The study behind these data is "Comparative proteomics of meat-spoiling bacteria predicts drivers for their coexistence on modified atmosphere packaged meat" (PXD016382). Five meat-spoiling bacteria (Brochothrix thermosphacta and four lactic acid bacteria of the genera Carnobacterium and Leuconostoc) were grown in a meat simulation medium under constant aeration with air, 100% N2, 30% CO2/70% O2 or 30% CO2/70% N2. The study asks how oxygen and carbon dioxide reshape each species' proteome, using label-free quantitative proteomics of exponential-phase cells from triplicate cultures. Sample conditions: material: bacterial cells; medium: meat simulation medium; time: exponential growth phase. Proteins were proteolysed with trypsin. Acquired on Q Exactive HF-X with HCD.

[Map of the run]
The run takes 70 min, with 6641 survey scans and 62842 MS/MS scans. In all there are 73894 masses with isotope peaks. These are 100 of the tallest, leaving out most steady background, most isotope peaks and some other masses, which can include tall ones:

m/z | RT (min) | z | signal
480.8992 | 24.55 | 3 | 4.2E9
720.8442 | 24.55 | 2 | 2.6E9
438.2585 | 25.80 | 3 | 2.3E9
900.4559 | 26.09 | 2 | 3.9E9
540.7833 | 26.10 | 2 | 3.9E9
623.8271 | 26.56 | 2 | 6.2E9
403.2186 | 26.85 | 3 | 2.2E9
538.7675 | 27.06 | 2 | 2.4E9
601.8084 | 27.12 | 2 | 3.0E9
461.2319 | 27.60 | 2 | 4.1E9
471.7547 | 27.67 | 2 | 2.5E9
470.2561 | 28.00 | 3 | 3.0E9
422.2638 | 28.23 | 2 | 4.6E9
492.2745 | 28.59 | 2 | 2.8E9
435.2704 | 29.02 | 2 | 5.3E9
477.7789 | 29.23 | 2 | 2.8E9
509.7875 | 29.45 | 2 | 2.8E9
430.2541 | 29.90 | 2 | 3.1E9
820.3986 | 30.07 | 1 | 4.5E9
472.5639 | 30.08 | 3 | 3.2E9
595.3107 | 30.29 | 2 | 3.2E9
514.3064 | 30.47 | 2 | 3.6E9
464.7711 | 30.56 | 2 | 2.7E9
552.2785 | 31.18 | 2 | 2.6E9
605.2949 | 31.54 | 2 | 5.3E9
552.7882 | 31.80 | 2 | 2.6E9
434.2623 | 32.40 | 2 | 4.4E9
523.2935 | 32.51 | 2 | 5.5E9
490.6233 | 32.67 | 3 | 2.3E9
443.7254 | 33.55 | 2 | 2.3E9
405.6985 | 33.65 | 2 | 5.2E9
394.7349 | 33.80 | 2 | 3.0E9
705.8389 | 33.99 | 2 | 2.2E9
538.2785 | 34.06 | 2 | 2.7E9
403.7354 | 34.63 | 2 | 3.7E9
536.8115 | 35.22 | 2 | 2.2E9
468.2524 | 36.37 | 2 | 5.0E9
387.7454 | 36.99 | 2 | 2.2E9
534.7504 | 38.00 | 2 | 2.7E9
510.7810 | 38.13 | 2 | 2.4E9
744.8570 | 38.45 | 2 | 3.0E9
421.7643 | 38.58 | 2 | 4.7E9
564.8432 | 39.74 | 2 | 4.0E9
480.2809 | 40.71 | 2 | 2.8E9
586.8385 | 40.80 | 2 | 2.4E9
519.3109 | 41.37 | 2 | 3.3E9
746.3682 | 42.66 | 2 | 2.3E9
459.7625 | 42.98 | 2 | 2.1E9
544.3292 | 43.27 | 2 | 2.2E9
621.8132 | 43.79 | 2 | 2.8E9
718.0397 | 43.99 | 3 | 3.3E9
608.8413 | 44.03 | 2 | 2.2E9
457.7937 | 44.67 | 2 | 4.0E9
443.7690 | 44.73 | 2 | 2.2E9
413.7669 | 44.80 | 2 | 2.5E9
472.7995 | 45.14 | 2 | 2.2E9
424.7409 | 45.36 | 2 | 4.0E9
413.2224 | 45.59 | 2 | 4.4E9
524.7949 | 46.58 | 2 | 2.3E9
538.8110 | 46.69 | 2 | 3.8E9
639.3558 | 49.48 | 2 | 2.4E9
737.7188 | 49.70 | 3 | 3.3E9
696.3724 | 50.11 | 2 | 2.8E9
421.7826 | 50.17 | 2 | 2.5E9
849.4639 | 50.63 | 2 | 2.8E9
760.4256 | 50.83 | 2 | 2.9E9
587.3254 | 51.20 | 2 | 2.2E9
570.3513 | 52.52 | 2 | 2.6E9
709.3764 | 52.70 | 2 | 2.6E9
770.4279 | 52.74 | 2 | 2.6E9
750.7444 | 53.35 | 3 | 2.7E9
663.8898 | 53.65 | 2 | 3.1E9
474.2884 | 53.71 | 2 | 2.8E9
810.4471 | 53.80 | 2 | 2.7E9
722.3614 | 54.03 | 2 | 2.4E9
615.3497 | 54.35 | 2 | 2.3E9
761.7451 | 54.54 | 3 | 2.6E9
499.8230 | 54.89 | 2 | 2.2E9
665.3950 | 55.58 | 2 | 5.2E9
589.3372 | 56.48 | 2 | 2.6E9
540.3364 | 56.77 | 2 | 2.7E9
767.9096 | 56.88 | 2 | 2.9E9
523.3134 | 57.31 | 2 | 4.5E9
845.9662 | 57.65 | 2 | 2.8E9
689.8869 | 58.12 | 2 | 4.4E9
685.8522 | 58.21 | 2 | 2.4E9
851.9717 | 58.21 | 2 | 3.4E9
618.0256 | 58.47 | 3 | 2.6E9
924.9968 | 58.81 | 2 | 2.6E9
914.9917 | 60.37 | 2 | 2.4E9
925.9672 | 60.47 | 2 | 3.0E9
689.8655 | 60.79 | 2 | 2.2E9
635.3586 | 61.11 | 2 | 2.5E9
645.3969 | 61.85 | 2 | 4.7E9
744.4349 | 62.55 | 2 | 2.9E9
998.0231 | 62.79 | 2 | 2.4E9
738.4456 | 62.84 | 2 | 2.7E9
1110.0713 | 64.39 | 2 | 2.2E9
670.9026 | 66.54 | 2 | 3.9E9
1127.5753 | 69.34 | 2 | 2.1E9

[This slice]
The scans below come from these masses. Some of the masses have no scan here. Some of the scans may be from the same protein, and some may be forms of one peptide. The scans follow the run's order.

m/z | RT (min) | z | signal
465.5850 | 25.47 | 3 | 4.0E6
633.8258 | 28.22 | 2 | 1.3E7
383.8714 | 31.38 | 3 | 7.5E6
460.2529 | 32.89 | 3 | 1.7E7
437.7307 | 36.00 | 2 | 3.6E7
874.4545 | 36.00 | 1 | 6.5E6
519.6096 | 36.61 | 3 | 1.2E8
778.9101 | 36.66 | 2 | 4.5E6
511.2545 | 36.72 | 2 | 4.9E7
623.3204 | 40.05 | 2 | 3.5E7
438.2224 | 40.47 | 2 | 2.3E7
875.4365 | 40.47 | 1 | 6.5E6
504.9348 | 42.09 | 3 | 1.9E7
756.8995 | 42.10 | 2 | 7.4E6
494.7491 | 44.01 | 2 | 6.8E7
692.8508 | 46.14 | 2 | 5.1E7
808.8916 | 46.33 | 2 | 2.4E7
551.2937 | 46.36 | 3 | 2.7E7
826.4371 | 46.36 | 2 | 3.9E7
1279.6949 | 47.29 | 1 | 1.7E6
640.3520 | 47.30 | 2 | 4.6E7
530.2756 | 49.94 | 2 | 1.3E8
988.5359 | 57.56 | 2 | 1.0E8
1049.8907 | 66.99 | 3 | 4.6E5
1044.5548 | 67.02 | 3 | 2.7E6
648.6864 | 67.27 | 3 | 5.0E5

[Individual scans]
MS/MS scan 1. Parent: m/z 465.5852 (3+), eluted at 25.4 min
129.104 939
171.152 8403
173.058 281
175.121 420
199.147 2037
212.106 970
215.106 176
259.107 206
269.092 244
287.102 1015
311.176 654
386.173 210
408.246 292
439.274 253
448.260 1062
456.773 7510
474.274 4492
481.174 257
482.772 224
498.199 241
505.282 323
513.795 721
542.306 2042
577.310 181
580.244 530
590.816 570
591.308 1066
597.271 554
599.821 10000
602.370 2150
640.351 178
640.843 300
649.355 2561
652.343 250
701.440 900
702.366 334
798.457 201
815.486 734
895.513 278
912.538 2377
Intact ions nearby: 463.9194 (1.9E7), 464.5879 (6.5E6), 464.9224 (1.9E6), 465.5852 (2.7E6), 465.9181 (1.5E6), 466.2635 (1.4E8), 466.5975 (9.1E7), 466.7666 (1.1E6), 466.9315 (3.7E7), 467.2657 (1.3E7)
Possible sequences:
* TKVDDAITEM[Oxidation]KK (tentative, 60%)
Protein: Transporter substrate-binding domain-containing protein (RAK27_02715, A0AAW9K2A5), if the peptide is right
Assignments:
* 652.343 = y5+

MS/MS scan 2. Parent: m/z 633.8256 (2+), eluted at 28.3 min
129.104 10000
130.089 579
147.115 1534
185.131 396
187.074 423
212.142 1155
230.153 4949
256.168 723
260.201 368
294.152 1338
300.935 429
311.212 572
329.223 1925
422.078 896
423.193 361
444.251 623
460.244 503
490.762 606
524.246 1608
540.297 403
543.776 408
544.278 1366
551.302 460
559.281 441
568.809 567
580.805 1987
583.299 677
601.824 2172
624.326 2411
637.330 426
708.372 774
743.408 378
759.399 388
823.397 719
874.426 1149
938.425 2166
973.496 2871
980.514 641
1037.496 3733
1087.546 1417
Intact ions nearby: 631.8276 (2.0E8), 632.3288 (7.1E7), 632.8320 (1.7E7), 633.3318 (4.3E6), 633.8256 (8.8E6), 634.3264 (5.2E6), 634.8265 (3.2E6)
Possible sequences:
* TKVDDAITEM[Oxidation]K (confident, 99%)
Protein: Transporter substrate-binding domain-containing protein (RAK27_02715, A0AAW9K2A5)
Assignments:
* 129.104 = y1-H2O+
* 130.089 = y1-NH3+
* 147.115 = y1+
* 185.131 = internal AI
* 187.074 = internal DA
* 212.142 = b2-H2O+
* 230.153 = b2+
* 294.152 = y2+
* 311.212 = b3-H2O+
* 329.223 = b3+
* 423.193 = y3+
* 444.251 = b4+
* 460.244 = y4-CH4SO+
* 524.246 = y4+
* 551.302 = y10-CH4SO++
* 559.281 = b5+
* 583.299 = y10++
* 601.824 = p-CH4SO++
* 637.330 = y5+
* 708.372 = y6+
* 743.408 = b7+
* 759.399 = y7-CH4SO+
* 823.397 = y7+
* 874.426 = y8-CH4SO+
* 938.425 = y8+
* 973.496 = b9+
* 1037.496 = y9+

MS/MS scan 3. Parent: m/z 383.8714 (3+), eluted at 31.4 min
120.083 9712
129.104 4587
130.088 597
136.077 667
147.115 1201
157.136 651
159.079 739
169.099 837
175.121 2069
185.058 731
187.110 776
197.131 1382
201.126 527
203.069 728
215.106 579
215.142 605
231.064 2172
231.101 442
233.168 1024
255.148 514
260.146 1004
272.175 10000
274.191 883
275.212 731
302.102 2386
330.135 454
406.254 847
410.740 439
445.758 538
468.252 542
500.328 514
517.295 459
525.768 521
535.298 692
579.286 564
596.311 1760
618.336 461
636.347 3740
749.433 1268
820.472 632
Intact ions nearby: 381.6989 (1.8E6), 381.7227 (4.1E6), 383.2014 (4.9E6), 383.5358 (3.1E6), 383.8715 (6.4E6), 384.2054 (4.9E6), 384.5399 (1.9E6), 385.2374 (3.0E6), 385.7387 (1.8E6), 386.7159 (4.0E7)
Possible sequences:
* VDDAITEMKK (confident, 99%)
Protein: Transporter substrate-binding domain-containing protein (RAK27_02715, A0AAW9K2A5)
Assignments:
* 129.104 = y1-H2O+
* 130.088 = y1-NH3+
* 147.115 = y1+
* 187.110 = a2+
* 215.106 = b2+
* 275.212 = y2+
* 302.102 = internal DDA
* 330.135 = b3+
* 406.254 = y3+
* 410.740 = y7++
* 468.252 = y8++
* 525.768 = y9++
* 535.298 = y4+
* 618.336 = y5-H2O+
* 636.347 = y5+
* 749.433 = y6+
* 820.472 = y7+

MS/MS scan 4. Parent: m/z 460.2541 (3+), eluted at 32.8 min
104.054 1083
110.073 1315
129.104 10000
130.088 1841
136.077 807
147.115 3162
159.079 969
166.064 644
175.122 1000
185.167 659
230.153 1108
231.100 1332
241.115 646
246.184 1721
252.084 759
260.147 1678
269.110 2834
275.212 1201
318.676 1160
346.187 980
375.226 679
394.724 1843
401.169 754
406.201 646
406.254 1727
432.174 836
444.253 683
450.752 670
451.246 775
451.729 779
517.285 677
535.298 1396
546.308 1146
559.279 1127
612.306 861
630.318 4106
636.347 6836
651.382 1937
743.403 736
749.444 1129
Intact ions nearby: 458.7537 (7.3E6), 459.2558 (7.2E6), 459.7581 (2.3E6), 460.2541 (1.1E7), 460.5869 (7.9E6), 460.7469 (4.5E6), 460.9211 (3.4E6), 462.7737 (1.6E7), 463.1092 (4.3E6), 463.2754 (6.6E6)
Compared with scan 3, the neutral mass is about 229.15 Da heavier. The peaks in common include that scan's y1+, y2+, y3+, y4+ and y5+. Shifted by that mass: that scan's b2+ to 444.253 (b4+ here), b3+ to 559.279 (b5+ here).
Possible sequences:
* TKVDDAITEMKK (confident, 99%)
Protein: Transporter substrate-binding domain-containing protein (RAK27_02715, A0AAW9K2A5)
Assignments:
* 104.054 = immonium M
* 129.104 = y1-H2O+
* 130.088 = y1-NH3+
* 147.115 = y1+
* 230.153 = b2+
* 231.100 = internal TE
* 260.147 = internal MK
* 275.212 = y2+
* 318.676 = y5++
* 401.169 = internal VDDA
* 406.254 = y3+
* 444.253 = b4+
* 517.285 = y4-H2O+
* 535.298 = y4+
* 559.279 = b5+
* 612.306 = b6-H2O+
* 630.318 = b6+
* 636.347 = y5+
* 743.403 = b7+

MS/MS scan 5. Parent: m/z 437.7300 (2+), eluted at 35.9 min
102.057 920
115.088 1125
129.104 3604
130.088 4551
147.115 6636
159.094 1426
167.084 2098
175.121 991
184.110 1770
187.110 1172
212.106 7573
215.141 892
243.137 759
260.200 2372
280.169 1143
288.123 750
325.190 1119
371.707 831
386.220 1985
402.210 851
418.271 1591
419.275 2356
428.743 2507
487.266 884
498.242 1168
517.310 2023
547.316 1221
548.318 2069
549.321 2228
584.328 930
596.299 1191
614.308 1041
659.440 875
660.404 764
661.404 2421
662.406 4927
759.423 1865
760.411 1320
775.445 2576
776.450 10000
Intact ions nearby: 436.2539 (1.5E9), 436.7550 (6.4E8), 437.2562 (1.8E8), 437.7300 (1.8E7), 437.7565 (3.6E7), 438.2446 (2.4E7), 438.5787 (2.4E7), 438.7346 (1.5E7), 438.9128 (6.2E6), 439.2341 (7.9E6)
Possible sequences:
* NGWEQIK (fairly confident, 90%)
Protein: Transporter substrate-binding domain-containing protein (RAK27_02715, A0AAW9K2A5)
Assignments:
* 102.057 = immonium E
* 130.088 = y1-NH3+
* 147.115 = y1+
* 159.094 = immonium W
* 260.200 = y2+
* 760.411 = y6+

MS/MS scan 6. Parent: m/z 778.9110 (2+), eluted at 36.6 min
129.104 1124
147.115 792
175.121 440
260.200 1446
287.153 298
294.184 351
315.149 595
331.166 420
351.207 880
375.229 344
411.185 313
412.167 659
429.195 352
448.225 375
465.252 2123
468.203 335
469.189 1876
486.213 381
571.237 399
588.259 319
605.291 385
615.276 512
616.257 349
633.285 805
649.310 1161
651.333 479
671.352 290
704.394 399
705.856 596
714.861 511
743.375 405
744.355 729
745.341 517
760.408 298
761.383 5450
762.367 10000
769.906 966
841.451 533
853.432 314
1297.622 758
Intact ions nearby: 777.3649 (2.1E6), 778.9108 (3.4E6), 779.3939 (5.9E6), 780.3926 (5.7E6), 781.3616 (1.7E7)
Possible sequences:
* KSDQSGIHSLEDLK (confident, 99%)
Protein: Transporter substrate-binding domain-containing protein (RAK27_02715, A0AAW9K2A5)
Assignments:
* 129.104 = y1-H2O+
* 147.115 = y1+
* 260.200 = y2+
* 331.166 = b3+
* 375.229 = y3+
* 649.310 = b12++
* 704.394 = y6+
* 705.856 = b13++
* 714.861 = y13++
* 769.906 = p-H2O++
* 841.451 = y7+
* 853.432 = b8+
* 1297.622 = b12+

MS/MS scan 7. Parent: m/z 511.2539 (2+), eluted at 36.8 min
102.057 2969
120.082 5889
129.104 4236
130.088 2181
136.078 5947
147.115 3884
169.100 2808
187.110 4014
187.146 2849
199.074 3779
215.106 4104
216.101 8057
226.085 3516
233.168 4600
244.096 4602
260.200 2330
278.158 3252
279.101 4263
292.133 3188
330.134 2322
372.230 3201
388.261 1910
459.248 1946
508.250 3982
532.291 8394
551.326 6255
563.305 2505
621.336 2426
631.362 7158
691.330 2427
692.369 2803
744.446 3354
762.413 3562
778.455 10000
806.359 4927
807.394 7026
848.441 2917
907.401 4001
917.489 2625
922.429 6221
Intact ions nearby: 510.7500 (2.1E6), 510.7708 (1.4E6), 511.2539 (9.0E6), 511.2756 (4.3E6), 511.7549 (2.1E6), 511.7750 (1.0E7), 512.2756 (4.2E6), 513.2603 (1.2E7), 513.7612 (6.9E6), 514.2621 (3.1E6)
Relative to scan 3, this peptide measures about 128.10 Da lighter. The peaks in common include that scan's b2+, b3+ and y1+. Shifted by that mass: that scan's y3+ to 278.158 (y2+ here), y5+ to 508.250 (y4+ here), y6+ to 621.336 (y5+ here), y7+ to 692.369 (y6+ here).
Possible sequences:
* VDDAITEMK (confident, 99%)
Protein: Transporter substrate-binding domain-containing protein (RAK27_02715, A0AAW9K2A5)
Assignments:
* 102.057 = immonium E
* 129.104 = y1-H2O+
* 130.088 = y1-NH3+
* 147.115 = y1+
* 187.110 = a2+
* 215.106 = b2+
* 278.158 = y2+
* 330.134 = b3+
* 508.250 = y4+
* 621.336 = y5+
* 692.369 = y6+
* 922.429 = y8+

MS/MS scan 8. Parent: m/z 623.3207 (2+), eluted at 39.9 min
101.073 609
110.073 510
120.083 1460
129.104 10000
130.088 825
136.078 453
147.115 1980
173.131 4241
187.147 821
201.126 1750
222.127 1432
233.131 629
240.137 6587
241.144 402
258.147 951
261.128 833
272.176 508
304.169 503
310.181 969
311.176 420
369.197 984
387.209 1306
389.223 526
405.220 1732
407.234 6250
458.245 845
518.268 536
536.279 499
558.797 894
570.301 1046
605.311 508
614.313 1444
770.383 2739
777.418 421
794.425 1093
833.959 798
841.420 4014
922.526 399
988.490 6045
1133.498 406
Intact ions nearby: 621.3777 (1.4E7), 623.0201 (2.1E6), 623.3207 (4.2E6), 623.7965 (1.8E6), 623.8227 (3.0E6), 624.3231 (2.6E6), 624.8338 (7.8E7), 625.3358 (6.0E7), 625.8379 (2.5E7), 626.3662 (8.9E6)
Possible sequences:
* EKFAFSEPYK (confident, 99%)
Protein: Transporter substrate-binding domain-containing protein (RAK27_02715, A0AAW9K2A5)
Assignments:
* 120.083 = immonium F
* 129.104 = y1-H2O+
* 130.088 = y1-NH3+
* 136.078 = immonium Y
* 147.115 = y1+
* 233.131 = internal PY-CO
* 240.137 = b2-H2O+
* 258.147 = b2+
* 261.128 = internal PY
* 310.181 = y2+
* 387.209 = b3-H2O+
* 389.223 = y3-H2O+
* 405.220 = b3+
* 407.234 = y3+
* 458.245 = b4-H2O+
* 518.268 = y4-H2O+
* 536.279 = y4+
* 558.797 = y9++
* 605.311 = b5-H2O+
* 614.313 = p-H2O++
* 770.383 = y6+
* 841.420 = y7+
* 988.490 = y8+

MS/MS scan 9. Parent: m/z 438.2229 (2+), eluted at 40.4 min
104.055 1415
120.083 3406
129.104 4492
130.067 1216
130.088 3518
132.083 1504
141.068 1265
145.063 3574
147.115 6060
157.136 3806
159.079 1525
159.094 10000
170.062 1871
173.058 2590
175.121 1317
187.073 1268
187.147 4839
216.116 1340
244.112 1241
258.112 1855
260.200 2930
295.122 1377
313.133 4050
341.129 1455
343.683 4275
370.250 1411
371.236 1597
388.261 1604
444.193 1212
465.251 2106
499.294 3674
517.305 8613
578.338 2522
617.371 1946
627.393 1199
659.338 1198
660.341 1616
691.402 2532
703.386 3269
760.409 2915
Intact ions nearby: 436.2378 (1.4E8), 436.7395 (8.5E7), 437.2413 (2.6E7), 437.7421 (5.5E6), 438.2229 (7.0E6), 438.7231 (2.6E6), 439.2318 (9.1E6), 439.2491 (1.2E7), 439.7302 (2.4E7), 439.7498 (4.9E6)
Compared with scan 5, the neutral mass is about 0.99 Da heavier. The peaks in common include scan 5's y1+, y2+ and y6+.
Possible sequences:
* N[Deamidated]GWEQIK (confident, 99%)
Protein: Transporter substrate-binding domain-containing protein (RAK27_02715, A0AAW9K2A5)
Assignments:
* 129.104 = y1-H2O+
* 130.088 = y1-NH3+
* 145.063 = a2+
* 147.115 = y1+
* 159.094 = immonium W
* 173.058 = b2+
* 216.116 = internal GW-CO
* 244.112 = internal GW
* 258.112 = internal EQ
* 260.200 = y2+
* 341.129 = b3-H2O+
* 343.683 = y5-NH3++
* 370.250 = y3-H2O+
* 371.236 = y3-NH3+
* 388.261 = y3+
* 444.193 = internal WEQ
* 499.294 = y4-H2O+
* 517.305 = y4+
* 703.386 = y5+
* 760.409 = y6+

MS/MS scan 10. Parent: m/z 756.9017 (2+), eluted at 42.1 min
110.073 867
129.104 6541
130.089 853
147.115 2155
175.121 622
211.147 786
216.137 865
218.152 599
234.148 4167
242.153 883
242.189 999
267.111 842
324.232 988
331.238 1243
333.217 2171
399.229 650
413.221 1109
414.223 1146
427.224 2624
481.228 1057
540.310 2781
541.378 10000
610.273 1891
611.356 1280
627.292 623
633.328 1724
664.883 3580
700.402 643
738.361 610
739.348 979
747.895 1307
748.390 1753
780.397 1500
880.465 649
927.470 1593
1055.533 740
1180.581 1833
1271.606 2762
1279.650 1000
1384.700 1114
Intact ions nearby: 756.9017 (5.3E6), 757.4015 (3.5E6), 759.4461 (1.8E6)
Possible sequences:
* KLSEQFFGGADVSK (confident, 99%)
Protein: Transporter substrate-binding domain-containing protein (RAK27_02715, A0AAW9K2A5)
Assignments:
* 129.104 = y1-H2O+
* 130.089 = y1-NH3+
* 147.115 = y1+
* 216.137 = y2-H2O+
* 234.148 = y2+
* 242.189 = b2+
* 333.217 = y3+
* 633.328 = y7+
* 747.895 = p-H2O++
* 748.390 = p-NH3++
* 780.397 = y8+
* 880.465 = b7+
* 927.470 = y9+
* 1055.533 = y10+
* 1180.581 = b11+
* 1271.606 = y12+
* 1279.650 = b12+
* 1384.700 = y13+

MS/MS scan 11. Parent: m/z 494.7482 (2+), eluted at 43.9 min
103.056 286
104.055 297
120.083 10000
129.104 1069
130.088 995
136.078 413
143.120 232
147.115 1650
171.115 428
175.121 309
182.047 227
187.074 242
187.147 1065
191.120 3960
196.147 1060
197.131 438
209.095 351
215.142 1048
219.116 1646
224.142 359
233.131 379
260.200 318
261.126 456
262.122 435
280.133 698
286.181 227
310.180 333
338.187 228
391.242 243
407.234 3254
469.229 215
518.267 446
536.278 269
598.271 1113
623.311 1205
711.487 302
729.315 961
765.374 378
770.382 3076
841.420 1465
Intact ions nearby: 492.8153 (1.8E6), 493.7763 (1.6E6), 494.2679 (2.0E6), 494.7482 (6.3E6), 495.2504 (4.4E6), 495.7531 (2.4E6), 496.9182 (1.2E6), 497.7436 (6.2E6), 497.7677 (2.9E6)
Relative to scan 8, this peptide measures about 257.14 Da lighter. Shared peaks include that scan's y1+, y2+, y3+, y4+, y6+ and y7+.
Possible sequences:
* FAFSEPYK (confident, 99%)
Protein: Transporter substrate-binding domain-containing protein (RAK27_02715, A0AAW9K2A5)
Assignments:
* 120.083 = immonium F
* 129.104 = y1-H2O+
* 130.088 = y1-NH3+
* 136.078 = immonium Y
* 147.115 = y1+
* 191.120 = a2+
* 219.116 = b2+
* 233.131 = internal PY-CO
* 261.126 = internal PY
* 310.180 = y2+
* 338.187 = a3+
* 407.234 = y3+
* 518.267 = y4-H2O+
* 536.278 = y4+
* 623.311 = y5+
* 770.382 = y6+
* 841.420 = y7+

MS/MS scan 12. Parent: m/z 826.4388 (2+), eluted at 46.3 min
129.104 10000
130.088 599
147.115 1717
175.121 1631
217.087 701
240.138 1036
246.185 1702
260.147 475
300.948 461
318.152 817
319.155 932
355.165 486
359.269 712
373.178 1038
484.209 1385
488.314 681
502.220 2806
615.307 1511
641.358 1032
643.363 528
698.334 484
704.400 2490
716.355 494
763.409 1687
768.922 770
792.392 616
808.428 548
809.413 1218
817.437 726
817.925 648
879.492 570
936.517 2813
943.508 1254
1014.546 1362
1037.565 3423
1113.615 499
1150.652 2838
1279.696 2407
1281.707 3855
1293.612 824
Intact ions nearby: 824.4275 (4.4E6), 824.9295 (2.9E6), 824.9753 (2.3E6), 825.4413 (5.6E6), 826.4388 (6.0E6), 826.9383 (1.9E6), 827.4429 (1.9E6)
Possible sequences:
* DEKELTGYEVEIVK (confident, 99%)
Protein: Transporter substrate-binding domain-containing protein (RAK27_02715, A0AAW9K2A5)
Assignments:
* 129.104 = y1-H2O+
* 130.088 = y1-NH3+
* 147.115 = y1+
* 217.087 = a2+
* 246.185 = y2+
* 355.165 = b3-H2O+
* 359.269 = y3+
* 373.178 = b3+
* 484.209 = b4-H2O+
* 488.314 = y4+
* 502.220 = b4+
* 615.307 = b5+
* 704.400 = y12++
* 716.355 = b6+
* 768.922 = y13++
* 817.437 = p-H2O++
* 817.925 = p-NH3++
* 879.492 = y7+
* 936.517 = y8+
* 1037.565 = y9+
* 1150.652 = y10+
* 1279.696 = y11+
* 1293.612 = b11+

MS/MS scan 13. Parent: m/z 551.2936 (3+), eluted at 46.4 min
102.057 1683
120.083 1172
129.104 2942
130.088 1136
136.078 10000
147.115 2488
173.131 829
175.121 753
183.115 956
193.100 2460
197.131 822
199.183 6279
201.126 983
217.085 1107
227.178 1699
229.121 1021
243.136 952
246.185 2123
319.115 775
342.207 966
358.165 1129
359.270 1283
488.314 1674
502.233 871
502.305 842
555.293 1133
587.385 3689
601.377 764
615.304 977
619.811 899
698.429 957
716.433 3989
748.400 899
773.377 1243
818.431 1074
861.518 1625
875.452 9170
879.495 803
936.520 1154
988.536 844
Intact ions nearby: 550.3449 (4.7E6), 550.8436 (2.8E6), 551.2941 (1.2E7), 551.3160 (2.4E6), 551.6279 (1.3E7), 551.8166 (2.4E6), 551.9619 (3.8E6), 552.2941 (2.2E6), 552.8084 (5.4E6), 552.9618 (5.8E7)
Same neutral mass as scan 12, at another charge and at about the same time. Shared peaks include scan 12's b5+, y1+, y2+, y3+, y4+, y7+ and y8+.
Possible sequences:
* DEKELTGYEVEIVK (confident, 99%)
Protein: Transporter substrate-binding domain-containing protein (RAK27_02715, A0AAW9K2A5)
Assignments:
* 102.057 = immonium E
* 129.104 = y1-H2O+
* 130.088 = y1-NH3+
* 136.078 = immonium Y
* 147.115 = y1+
* 201.126 = internal EV-CO
* 217.085 = a2+
* 229.121 = internal EV
* 243.136 = internal EL
* 246.185 = y2+
* 342.207 = internal VEI
* 358.165 = internal EVE
* 359.270 = y3+
* 488.314 = y4+
* 587.385 = y5+
* 615.304 = b5+
* 716.433 = y6+
* 773.377 = b7+
* 879.495 = y7+
* 936.520 = y8+
Further peaks fit a co-eluting peptide: LLGGC[Carbamidomethyl]VDVIR, 2+, precursor 551.32. Ions: y1+ 175.121, b2+ 227.178, y4+ 502.305, y5+ 601.377, y7+ 818.431, y8+ 875.452, y9+ 988.536

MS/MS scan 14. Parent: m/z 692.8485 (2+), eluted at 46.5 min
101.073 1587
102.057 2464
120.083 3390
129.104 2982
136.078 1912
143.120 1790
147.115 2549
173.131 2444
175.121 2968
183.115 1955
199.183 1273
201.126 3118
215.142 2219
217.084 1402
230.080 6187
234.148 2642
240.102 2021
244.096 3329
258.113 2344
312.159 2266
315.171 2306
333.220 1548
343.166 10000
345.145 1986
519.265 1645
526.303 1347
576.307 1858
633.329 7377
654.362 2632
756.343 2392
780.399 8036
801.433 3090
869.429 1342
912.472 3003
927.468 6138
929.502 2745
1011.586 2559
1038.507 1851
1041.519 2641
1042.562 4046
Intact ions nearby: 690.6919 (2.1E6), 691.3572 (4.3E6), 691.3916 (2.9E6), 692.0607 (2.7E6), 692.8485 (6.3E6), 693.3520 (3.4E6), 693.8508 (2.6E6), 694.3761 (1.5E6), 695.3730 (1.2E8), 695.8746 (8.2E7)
Relative to scan 10, this peptide measures about 128.11 Da lighter. The peaks in common include scan 10's y1+, y2+, y3+, y7+, y8+ and y9+.
Possible sequences:
* LSEQFFGGADVSK (confident, 99%)
Protein: Transporter substrate-binding domain-containing protein (RAK27_02715, A0AAW9K2A5)
Assignments:
* 101.073 = immonium Q
* 102.057 = immonium E
* 120.083 = immonium F
* 129.104 = y1-H2O+
* 147.115 = y1+
* 173.131 = a2+
* 183.115 = b2-H2O+
* 201.126 = b2+
* 234.148 = y2+
* 244.096 = internal GAD
* 312.159 = b3-H2O+
* 333.220 = y3+
* 345.145 = internal SEQ
* 519.265 = y10-H2O++
* 576.307 = y6+
* 633.329 = y7+
* 780.399 = y8+
* 927.468 = y9+
* 1038.507 = y10-NH3+
Further peaks fit a co-eluting peptide: NDLIQFGAHLEK, 2+, precursor 692.88. Ions: b2+ 230.080, b3+ 343.166, y4+ 526.303, y6+ 654.362, y7+ 801.433, y8+ 929.502

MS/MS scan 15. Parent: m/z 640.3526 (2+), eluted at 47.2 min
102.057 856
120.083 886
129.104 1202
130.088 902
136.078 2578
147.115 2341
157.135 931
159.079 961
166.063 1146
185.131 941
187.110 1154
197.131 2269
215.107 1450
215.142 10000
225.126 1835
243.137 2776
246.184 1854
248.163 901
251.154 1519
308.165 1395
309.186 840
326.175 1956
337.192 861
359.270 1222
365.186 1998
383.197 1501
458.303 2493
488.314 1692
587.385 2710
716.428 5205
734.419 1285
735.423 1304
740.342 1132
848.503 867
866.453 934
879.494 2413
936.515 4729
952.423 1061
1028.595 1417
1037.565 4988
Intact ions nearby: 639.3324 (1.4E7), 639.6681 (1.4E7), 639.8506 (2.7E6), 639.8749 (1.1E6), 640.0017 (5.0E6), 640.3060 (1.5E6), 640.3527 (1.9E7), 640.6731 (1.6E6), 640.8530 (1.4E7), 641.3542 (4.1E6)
Relative to scan 13, the neutral mass is about 372.17 Da lighter. The peaks in common include scan 13's y1+, y2+, y3+, y4+, y5+, y6+, y7+ and y8+. Shifted by that mass: scan 13's b5+ to 243.137 (b2+ here).
Possible sequences:
* ELTGYEVEIVK (confident, 99%)
Protein: Transporter substrate-binding domain-containing protein (RAK27_02715, A0AAW9K2A5)
Assignments:
* 102.057 = a1+
* 129.104 = y1-H2O+
* 130.088 = y1-NH3+
* 136.078 = immonium Y
* 147.115 = y1+
* 159.079 = internal TG
* 215.142 = a2+
* 225.126 = b2-H2O+
* 243.137 = b2+
* 246.184 = y2+
* 326.175 = b3-H2O+
* 359.270 = y3+
* 383.197 = b4-H2O+
* 488.314 = y4+
* 587.385 = y5+
* 716.428 = y6+
* 879.494 = y7+
* 936.515 = y8+
* 1037.565 = y9+

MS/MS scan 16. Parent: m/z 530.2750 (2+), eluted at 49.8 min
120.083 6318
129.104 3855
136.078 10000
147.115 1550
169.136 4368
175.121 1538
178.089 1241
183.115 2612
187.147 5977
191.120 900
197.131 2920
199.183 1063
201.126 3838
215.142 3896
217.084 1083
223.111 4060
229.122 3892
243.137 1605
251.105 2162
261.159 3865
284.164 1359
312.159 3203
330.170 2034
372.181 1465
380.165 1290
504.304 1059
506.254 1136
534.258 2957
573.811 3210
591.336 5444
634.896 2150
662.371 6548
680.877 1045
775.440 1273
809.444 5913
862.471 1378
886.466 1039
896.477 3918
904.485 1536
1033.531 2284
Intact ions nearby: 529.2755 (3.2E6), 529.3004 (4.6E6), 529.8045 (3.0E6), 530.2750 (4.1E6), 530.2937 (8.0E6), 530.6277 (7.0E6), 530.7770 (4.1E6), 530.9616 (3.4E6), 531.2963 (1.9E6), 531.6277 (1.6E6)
Possible sequences:
* YSFASMVVR (confident, 99%)
Protein: Transporter substrate-binding domain-containing protein (RAK27_02715, A0AAW9K2A5)
Assignments:
* 120.083 = immonium F
* 136.078 = immonium Y
* 175.121 = y1+
* 223.111 = a2+
* 251.105 = b2+
* 380.165 = b3-H2O+
* 504.304 = y4+
* 591.336 = y5+
* 662.371 = y6+
* 809.444 = y7+
* 896.477 = y8+
Further peaks fit a co-eluting peptide: LDTILEELKGTDNK, 3+, precursor 530.29. Ions: y1+ 147.115, b2+ 229.122, y2+ 261.159, b3+ 330.170, y5+ 534.258, y7+ 775.440, y8+ 904.485, y9+ 1033.531

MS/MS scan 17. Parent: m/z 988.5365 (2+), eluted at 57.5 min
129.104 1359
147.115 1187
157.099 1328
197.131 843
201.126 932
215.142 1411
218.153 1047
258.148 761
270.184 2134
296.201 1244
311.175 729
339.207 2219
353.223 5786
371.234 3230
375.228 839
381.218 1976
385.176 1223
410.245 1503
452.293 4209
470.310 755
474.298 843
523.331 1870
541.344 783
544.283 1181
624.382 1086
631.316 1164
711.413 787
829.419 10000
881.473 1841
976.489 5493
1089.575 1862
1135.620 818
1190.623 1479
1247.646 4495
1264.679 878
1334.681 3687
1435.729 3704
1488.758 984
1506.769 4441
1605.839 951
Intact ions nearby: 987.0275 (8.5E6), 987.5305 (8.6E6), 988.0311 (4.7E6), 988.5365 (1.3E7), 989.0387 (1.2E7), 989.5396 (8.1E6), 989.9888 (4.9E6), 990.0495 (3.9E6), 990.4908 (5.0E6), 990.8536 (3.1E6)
Possible sequences:
* GVLTVATSGTLFPTSYYAK (confident, 99%)
Protein: Transporter substrate-binding domain-containing protein (RAK27_02715, A0AAW9K2A5)
Assignments:
* 129.104 = a2+
* 147.115 = y1+
* 157.099 = b2+
* 197.131 = internal LT-H2O
* 201.126 = y2-NH3+
* 215.142 = internal LT
* 218.153 = y2+
* 270.184 = b3+
* 353.223 = b4-H2O+
* 371.234 = b4+
* 381.218 = y3+
* 452.293 = b5-H2O+
* 523.331 = b6-H2O+
* 541.344 = b6+
* 544.283 = y4+
* 624.382 = b7-H2O+
* 631.316 = y5+
* 711.413 = b8-H2O+
* 829.419 = y7+
* 976.489 = y8+
* 1089.575 = y9+
* 1190.623 = y10+
* 1247.646 = y11+
* 1334.681 = y12+
* 1435.729 = y13+
* 1488.758 = y14-H2O+
* 1506.769 = y14+
* 1605.839 = y15+

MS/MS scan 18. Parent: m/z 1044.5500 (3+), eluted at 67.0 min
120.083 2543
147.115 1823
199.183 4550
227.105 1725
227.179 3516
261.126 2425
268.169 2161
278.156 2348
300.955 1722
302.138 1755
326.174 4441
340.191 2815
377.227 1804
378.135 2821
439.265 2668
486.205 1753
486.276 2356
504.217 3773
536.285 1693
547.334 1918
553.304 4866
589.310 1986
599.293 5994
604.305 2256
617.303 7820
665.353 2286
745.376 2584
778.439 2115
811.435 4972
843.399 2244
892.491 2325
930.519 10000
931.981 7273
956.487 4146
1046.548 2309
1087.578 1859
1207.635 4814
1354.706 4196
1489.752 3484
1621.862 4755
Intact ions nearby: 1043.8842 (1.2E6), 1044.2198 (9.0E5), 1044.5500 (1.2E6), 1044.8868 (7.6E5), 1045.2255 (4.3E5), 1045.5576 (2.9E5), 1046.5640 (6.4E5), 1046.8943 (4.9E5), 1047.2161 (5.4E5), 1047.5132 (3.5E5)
Possible sequences:
* MATEALPEIPVEINPGLFYNPSQAGLVMK picked at isotope +2 (leaning, 75%)
* MATEALPEIPVEIN[Deamidated]PGLFYNPSQAGLVMK picked at isotope +1 (doubtful, 15%)
Protein: Transporter substrate-binding domain-containing protein (RAK27_02715, A0AAW9K2A5)
Assignments (best match):
* 120.083 = immonium F
* 147.115 = y1+
* 227.105 = internal PE
* 261.126 = y2-NH3+
* 268.169 = internal PGL
* 278.156 = y2+
* 302.138 = internal ATE
* 326.174 = internal PVE
* 340.191 = internal LPE
* 377.227 = y3+
* 486.205 = b5-H2O+
* 504.217 = b5+
* 547.334 = y5+
* 553.304 = internal PVEIN
* 589.310 = a6+
* 599.293 = b6-H2O+
* 617.303 = b6+
* 811.435 = y15++
* 843.399 = b8+
* 930.519 = y9+
* 956.487 = b9+
* 1087.578 = y20++
* 1207.635 = y11+
* 1354.706 = y12+
* 1621.862 = y15+

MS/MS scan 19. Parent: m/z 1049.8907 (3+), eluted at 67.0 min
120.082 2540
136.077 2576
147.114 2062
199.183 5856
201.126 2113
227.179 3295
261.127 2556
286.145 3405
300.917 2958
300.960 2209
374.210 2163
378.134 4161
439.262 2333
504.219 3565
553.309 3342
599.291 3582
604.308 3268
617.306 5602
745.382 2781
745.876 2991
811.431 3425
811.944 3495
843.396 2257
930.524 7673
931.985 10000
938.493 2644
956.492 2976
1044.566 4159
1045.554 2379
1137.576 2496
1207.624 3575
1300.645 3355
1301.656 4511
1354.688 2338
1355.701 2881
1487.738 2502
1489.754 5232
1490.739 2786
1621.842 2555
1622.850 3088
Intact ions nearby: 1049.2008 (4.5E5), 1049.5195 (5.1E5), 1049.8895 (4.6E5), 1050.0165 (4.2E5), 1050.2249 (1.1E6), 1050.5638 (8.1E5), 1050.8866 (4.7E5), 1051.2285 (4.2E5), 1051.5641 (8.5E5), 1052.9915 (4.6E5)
Possible sequences:
* MATEALPEIP[Oxidation]VEINPGLFYNPSQAGLVMK picked at isotope +2 (leaning, 75%)
* MATEALPEIPVEINP[Oxidation]GLFYNPSQAGLVMK picked at isotope +2 (doubtful, 10%)
Protein: Transporter substrate-binding domain-containing protein (RAK27_02715, A0AAW9K2A5)
Assignments (best match):
* 120.082 = immonium F
* 136.077 = immonium Y
* 147.114 = y1+
* 261.127 = y2-NH3+
* 504.219 = b5+
* 599.291 = b6-H2O+
* 604.308 = y11++
* 617.306 = b6+
* 811.431 = y15++
* 843.396 = b8+
* 930.524 = y9+
* 938.493 = b9-H2O+
* 956.492 = b9+
* 1044.566 = y10+
* 1207.624 = y11+
* 1354.688 = y12+
* 1355.701 = y12+ isotope
* 1621.842 = b15+
* 1622.850 = b15+ isotope

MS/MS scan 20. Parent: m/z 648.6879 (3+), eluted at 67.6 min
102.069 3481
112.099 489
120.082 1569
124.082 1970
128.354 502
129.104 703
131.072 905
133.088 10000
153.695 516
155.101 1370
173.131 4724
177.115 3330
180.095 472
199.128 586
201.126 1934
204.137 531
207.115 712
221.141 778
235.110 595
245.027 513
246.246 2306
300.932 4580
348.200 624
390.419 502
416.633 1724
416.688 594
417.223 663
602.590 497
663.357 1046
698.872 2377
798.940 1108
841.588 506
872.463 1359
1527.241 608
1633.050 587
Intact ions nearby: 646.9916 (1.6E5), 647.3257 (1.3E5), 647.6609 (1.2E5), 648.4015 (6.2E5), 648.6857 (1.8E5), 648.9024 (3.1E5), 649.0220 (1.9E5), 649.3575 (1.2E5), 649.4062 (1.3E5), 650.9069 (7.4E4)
Possible sequences: no peptide assigned

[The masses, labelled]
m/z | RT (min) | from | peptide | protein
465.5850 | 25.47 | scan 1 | TKVDDAITEM[Oxidation]KK (uncertain) | Transporter substrate-binding domain-containing protein (A0AAW9K2A5), if the peptide is right
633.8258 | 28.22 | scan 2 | TKVDDAITEM[Oxidation]K | Transporter substrate-binding domain-containing protein (A0AAW9K2A5)
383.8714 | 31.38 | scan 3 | VDDAITEMKK | Transporter substrate-binding domain-containing protein (A0AAW9K2A5)
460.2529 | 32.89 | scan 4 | TKVDDAITEMKK | Transporter substrate-binding domain-containing protein (A0AAW9K2A5)
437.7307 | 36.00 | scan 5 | NGWEQIK | Transporter substrate-binding domain-containing protein (A0AAW9K2A5)
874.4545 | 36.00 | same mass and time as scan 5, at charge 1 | NGWEQIK | Transporter substrate-binding domain-containing protein (A0AAW9K2A5)
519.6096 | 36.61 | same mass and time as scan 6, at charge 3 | KSDQSGIHSLEDLK | Transporter substrate-binding domain-containing protein (A0AAW9K2A5)
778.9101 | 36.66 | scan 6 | KSDQSGIHSLEDLK | Transporter substrate-binding domain-containing protein (A0AAW9K2A5)
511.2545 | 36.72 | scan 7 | VDDAITEMK | Transporter substrate-binding domain-containing protein (A0AAW9K2A5)
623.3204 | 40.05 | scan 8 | EKFAFSEPYK | Transporter substrate-binding domain-containing protein (A0AAW9K2A5)
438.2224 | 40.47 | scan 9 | N[Deamidated]GWEQIK | Transporter substrate-binding domain-containing protein (A0AAW9K2A5)
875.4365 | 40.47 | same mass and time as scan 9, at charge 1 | N[Deamidated]GWEQIK | Transporter substrate-binding domain-containing protein (A0AAW9K2A5)
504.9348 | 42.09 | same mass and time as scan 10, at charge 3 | KLSEQFFGGADVSK | Transporter substrate-binding domain-containing protein (A0AAW9K2A5)
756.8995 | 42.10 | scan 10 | KLSEQFFGGADVSK | Transporter substrate-binding domain-containing protein (A0AAW9K2A5)
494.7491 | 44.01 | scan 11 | FAFSEPYK | Transporter substrate-binding domain-containing protein (A0AAW9K2A5)
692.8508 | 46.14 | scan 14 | LSEQFFGGADVSK | Transporter substrate-binding domain-containing protein (A0AAW9K2A5)
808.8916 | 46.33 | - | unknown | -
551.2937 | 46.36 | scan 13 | DEKELTGYEVEIVK | Transporter substrate-binding domain-containing protein (A0AAW9K2A5)
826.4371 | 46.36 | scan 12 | DEKELTGYEVEIVK | Transporter substrate-binding domain-containing protein (A0AAW9K2A5)
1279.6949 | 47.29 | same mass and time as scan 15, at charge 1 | ELTGYEVEIVK | Transporter substrate-binding domain-containing protein (A0AAW9K2A5)
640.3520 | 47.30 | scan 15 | ELTGYEVEIVK | Transporter substrate-binding domain-containing protein (A0AAW9K2A5)
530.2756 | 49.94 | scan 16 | YSFASMVVR | Transporter substrate-binding domain-containing protein (A0AAW9K2A5)
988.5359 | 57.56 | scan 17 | GVLTVATSGTLFPTSYYAK | Transporter substrate-binding domain-containing protein (A0AAW9K2A5)
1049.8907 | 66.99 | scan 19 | MATEALPEIP[Oxidation]VEINPGLFYNPSQAGLVMK picked at isotope +2 (site uncertain) | Transporter substrate-binding domain-containing protein (A0AAW9K2A5)
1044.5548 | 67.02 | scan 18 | MATEALPEIPVEINPGLFYNPSQAGLVMK picked at isotope +2 (uncertain) | Transporter substrate-binding domain-containing protein (A0AAW9K2A5)
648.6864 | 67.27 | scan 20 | unknown | -

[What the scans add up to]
- Scans 2, 3, 4, 5, 6, 7, 8, 9, 10, 11, 12, 13, 14, 15, 16, 17, 18 and 19: 15 peptides of Transporter substrate-binding domain-containing protein (RAK27_02715, A0AAW9K2A5). These scans cover residues 39-45, 48-80, 124-156, 211-239, 247-258 and 264-277 of its 290 residues. Scan 1 may belong here too.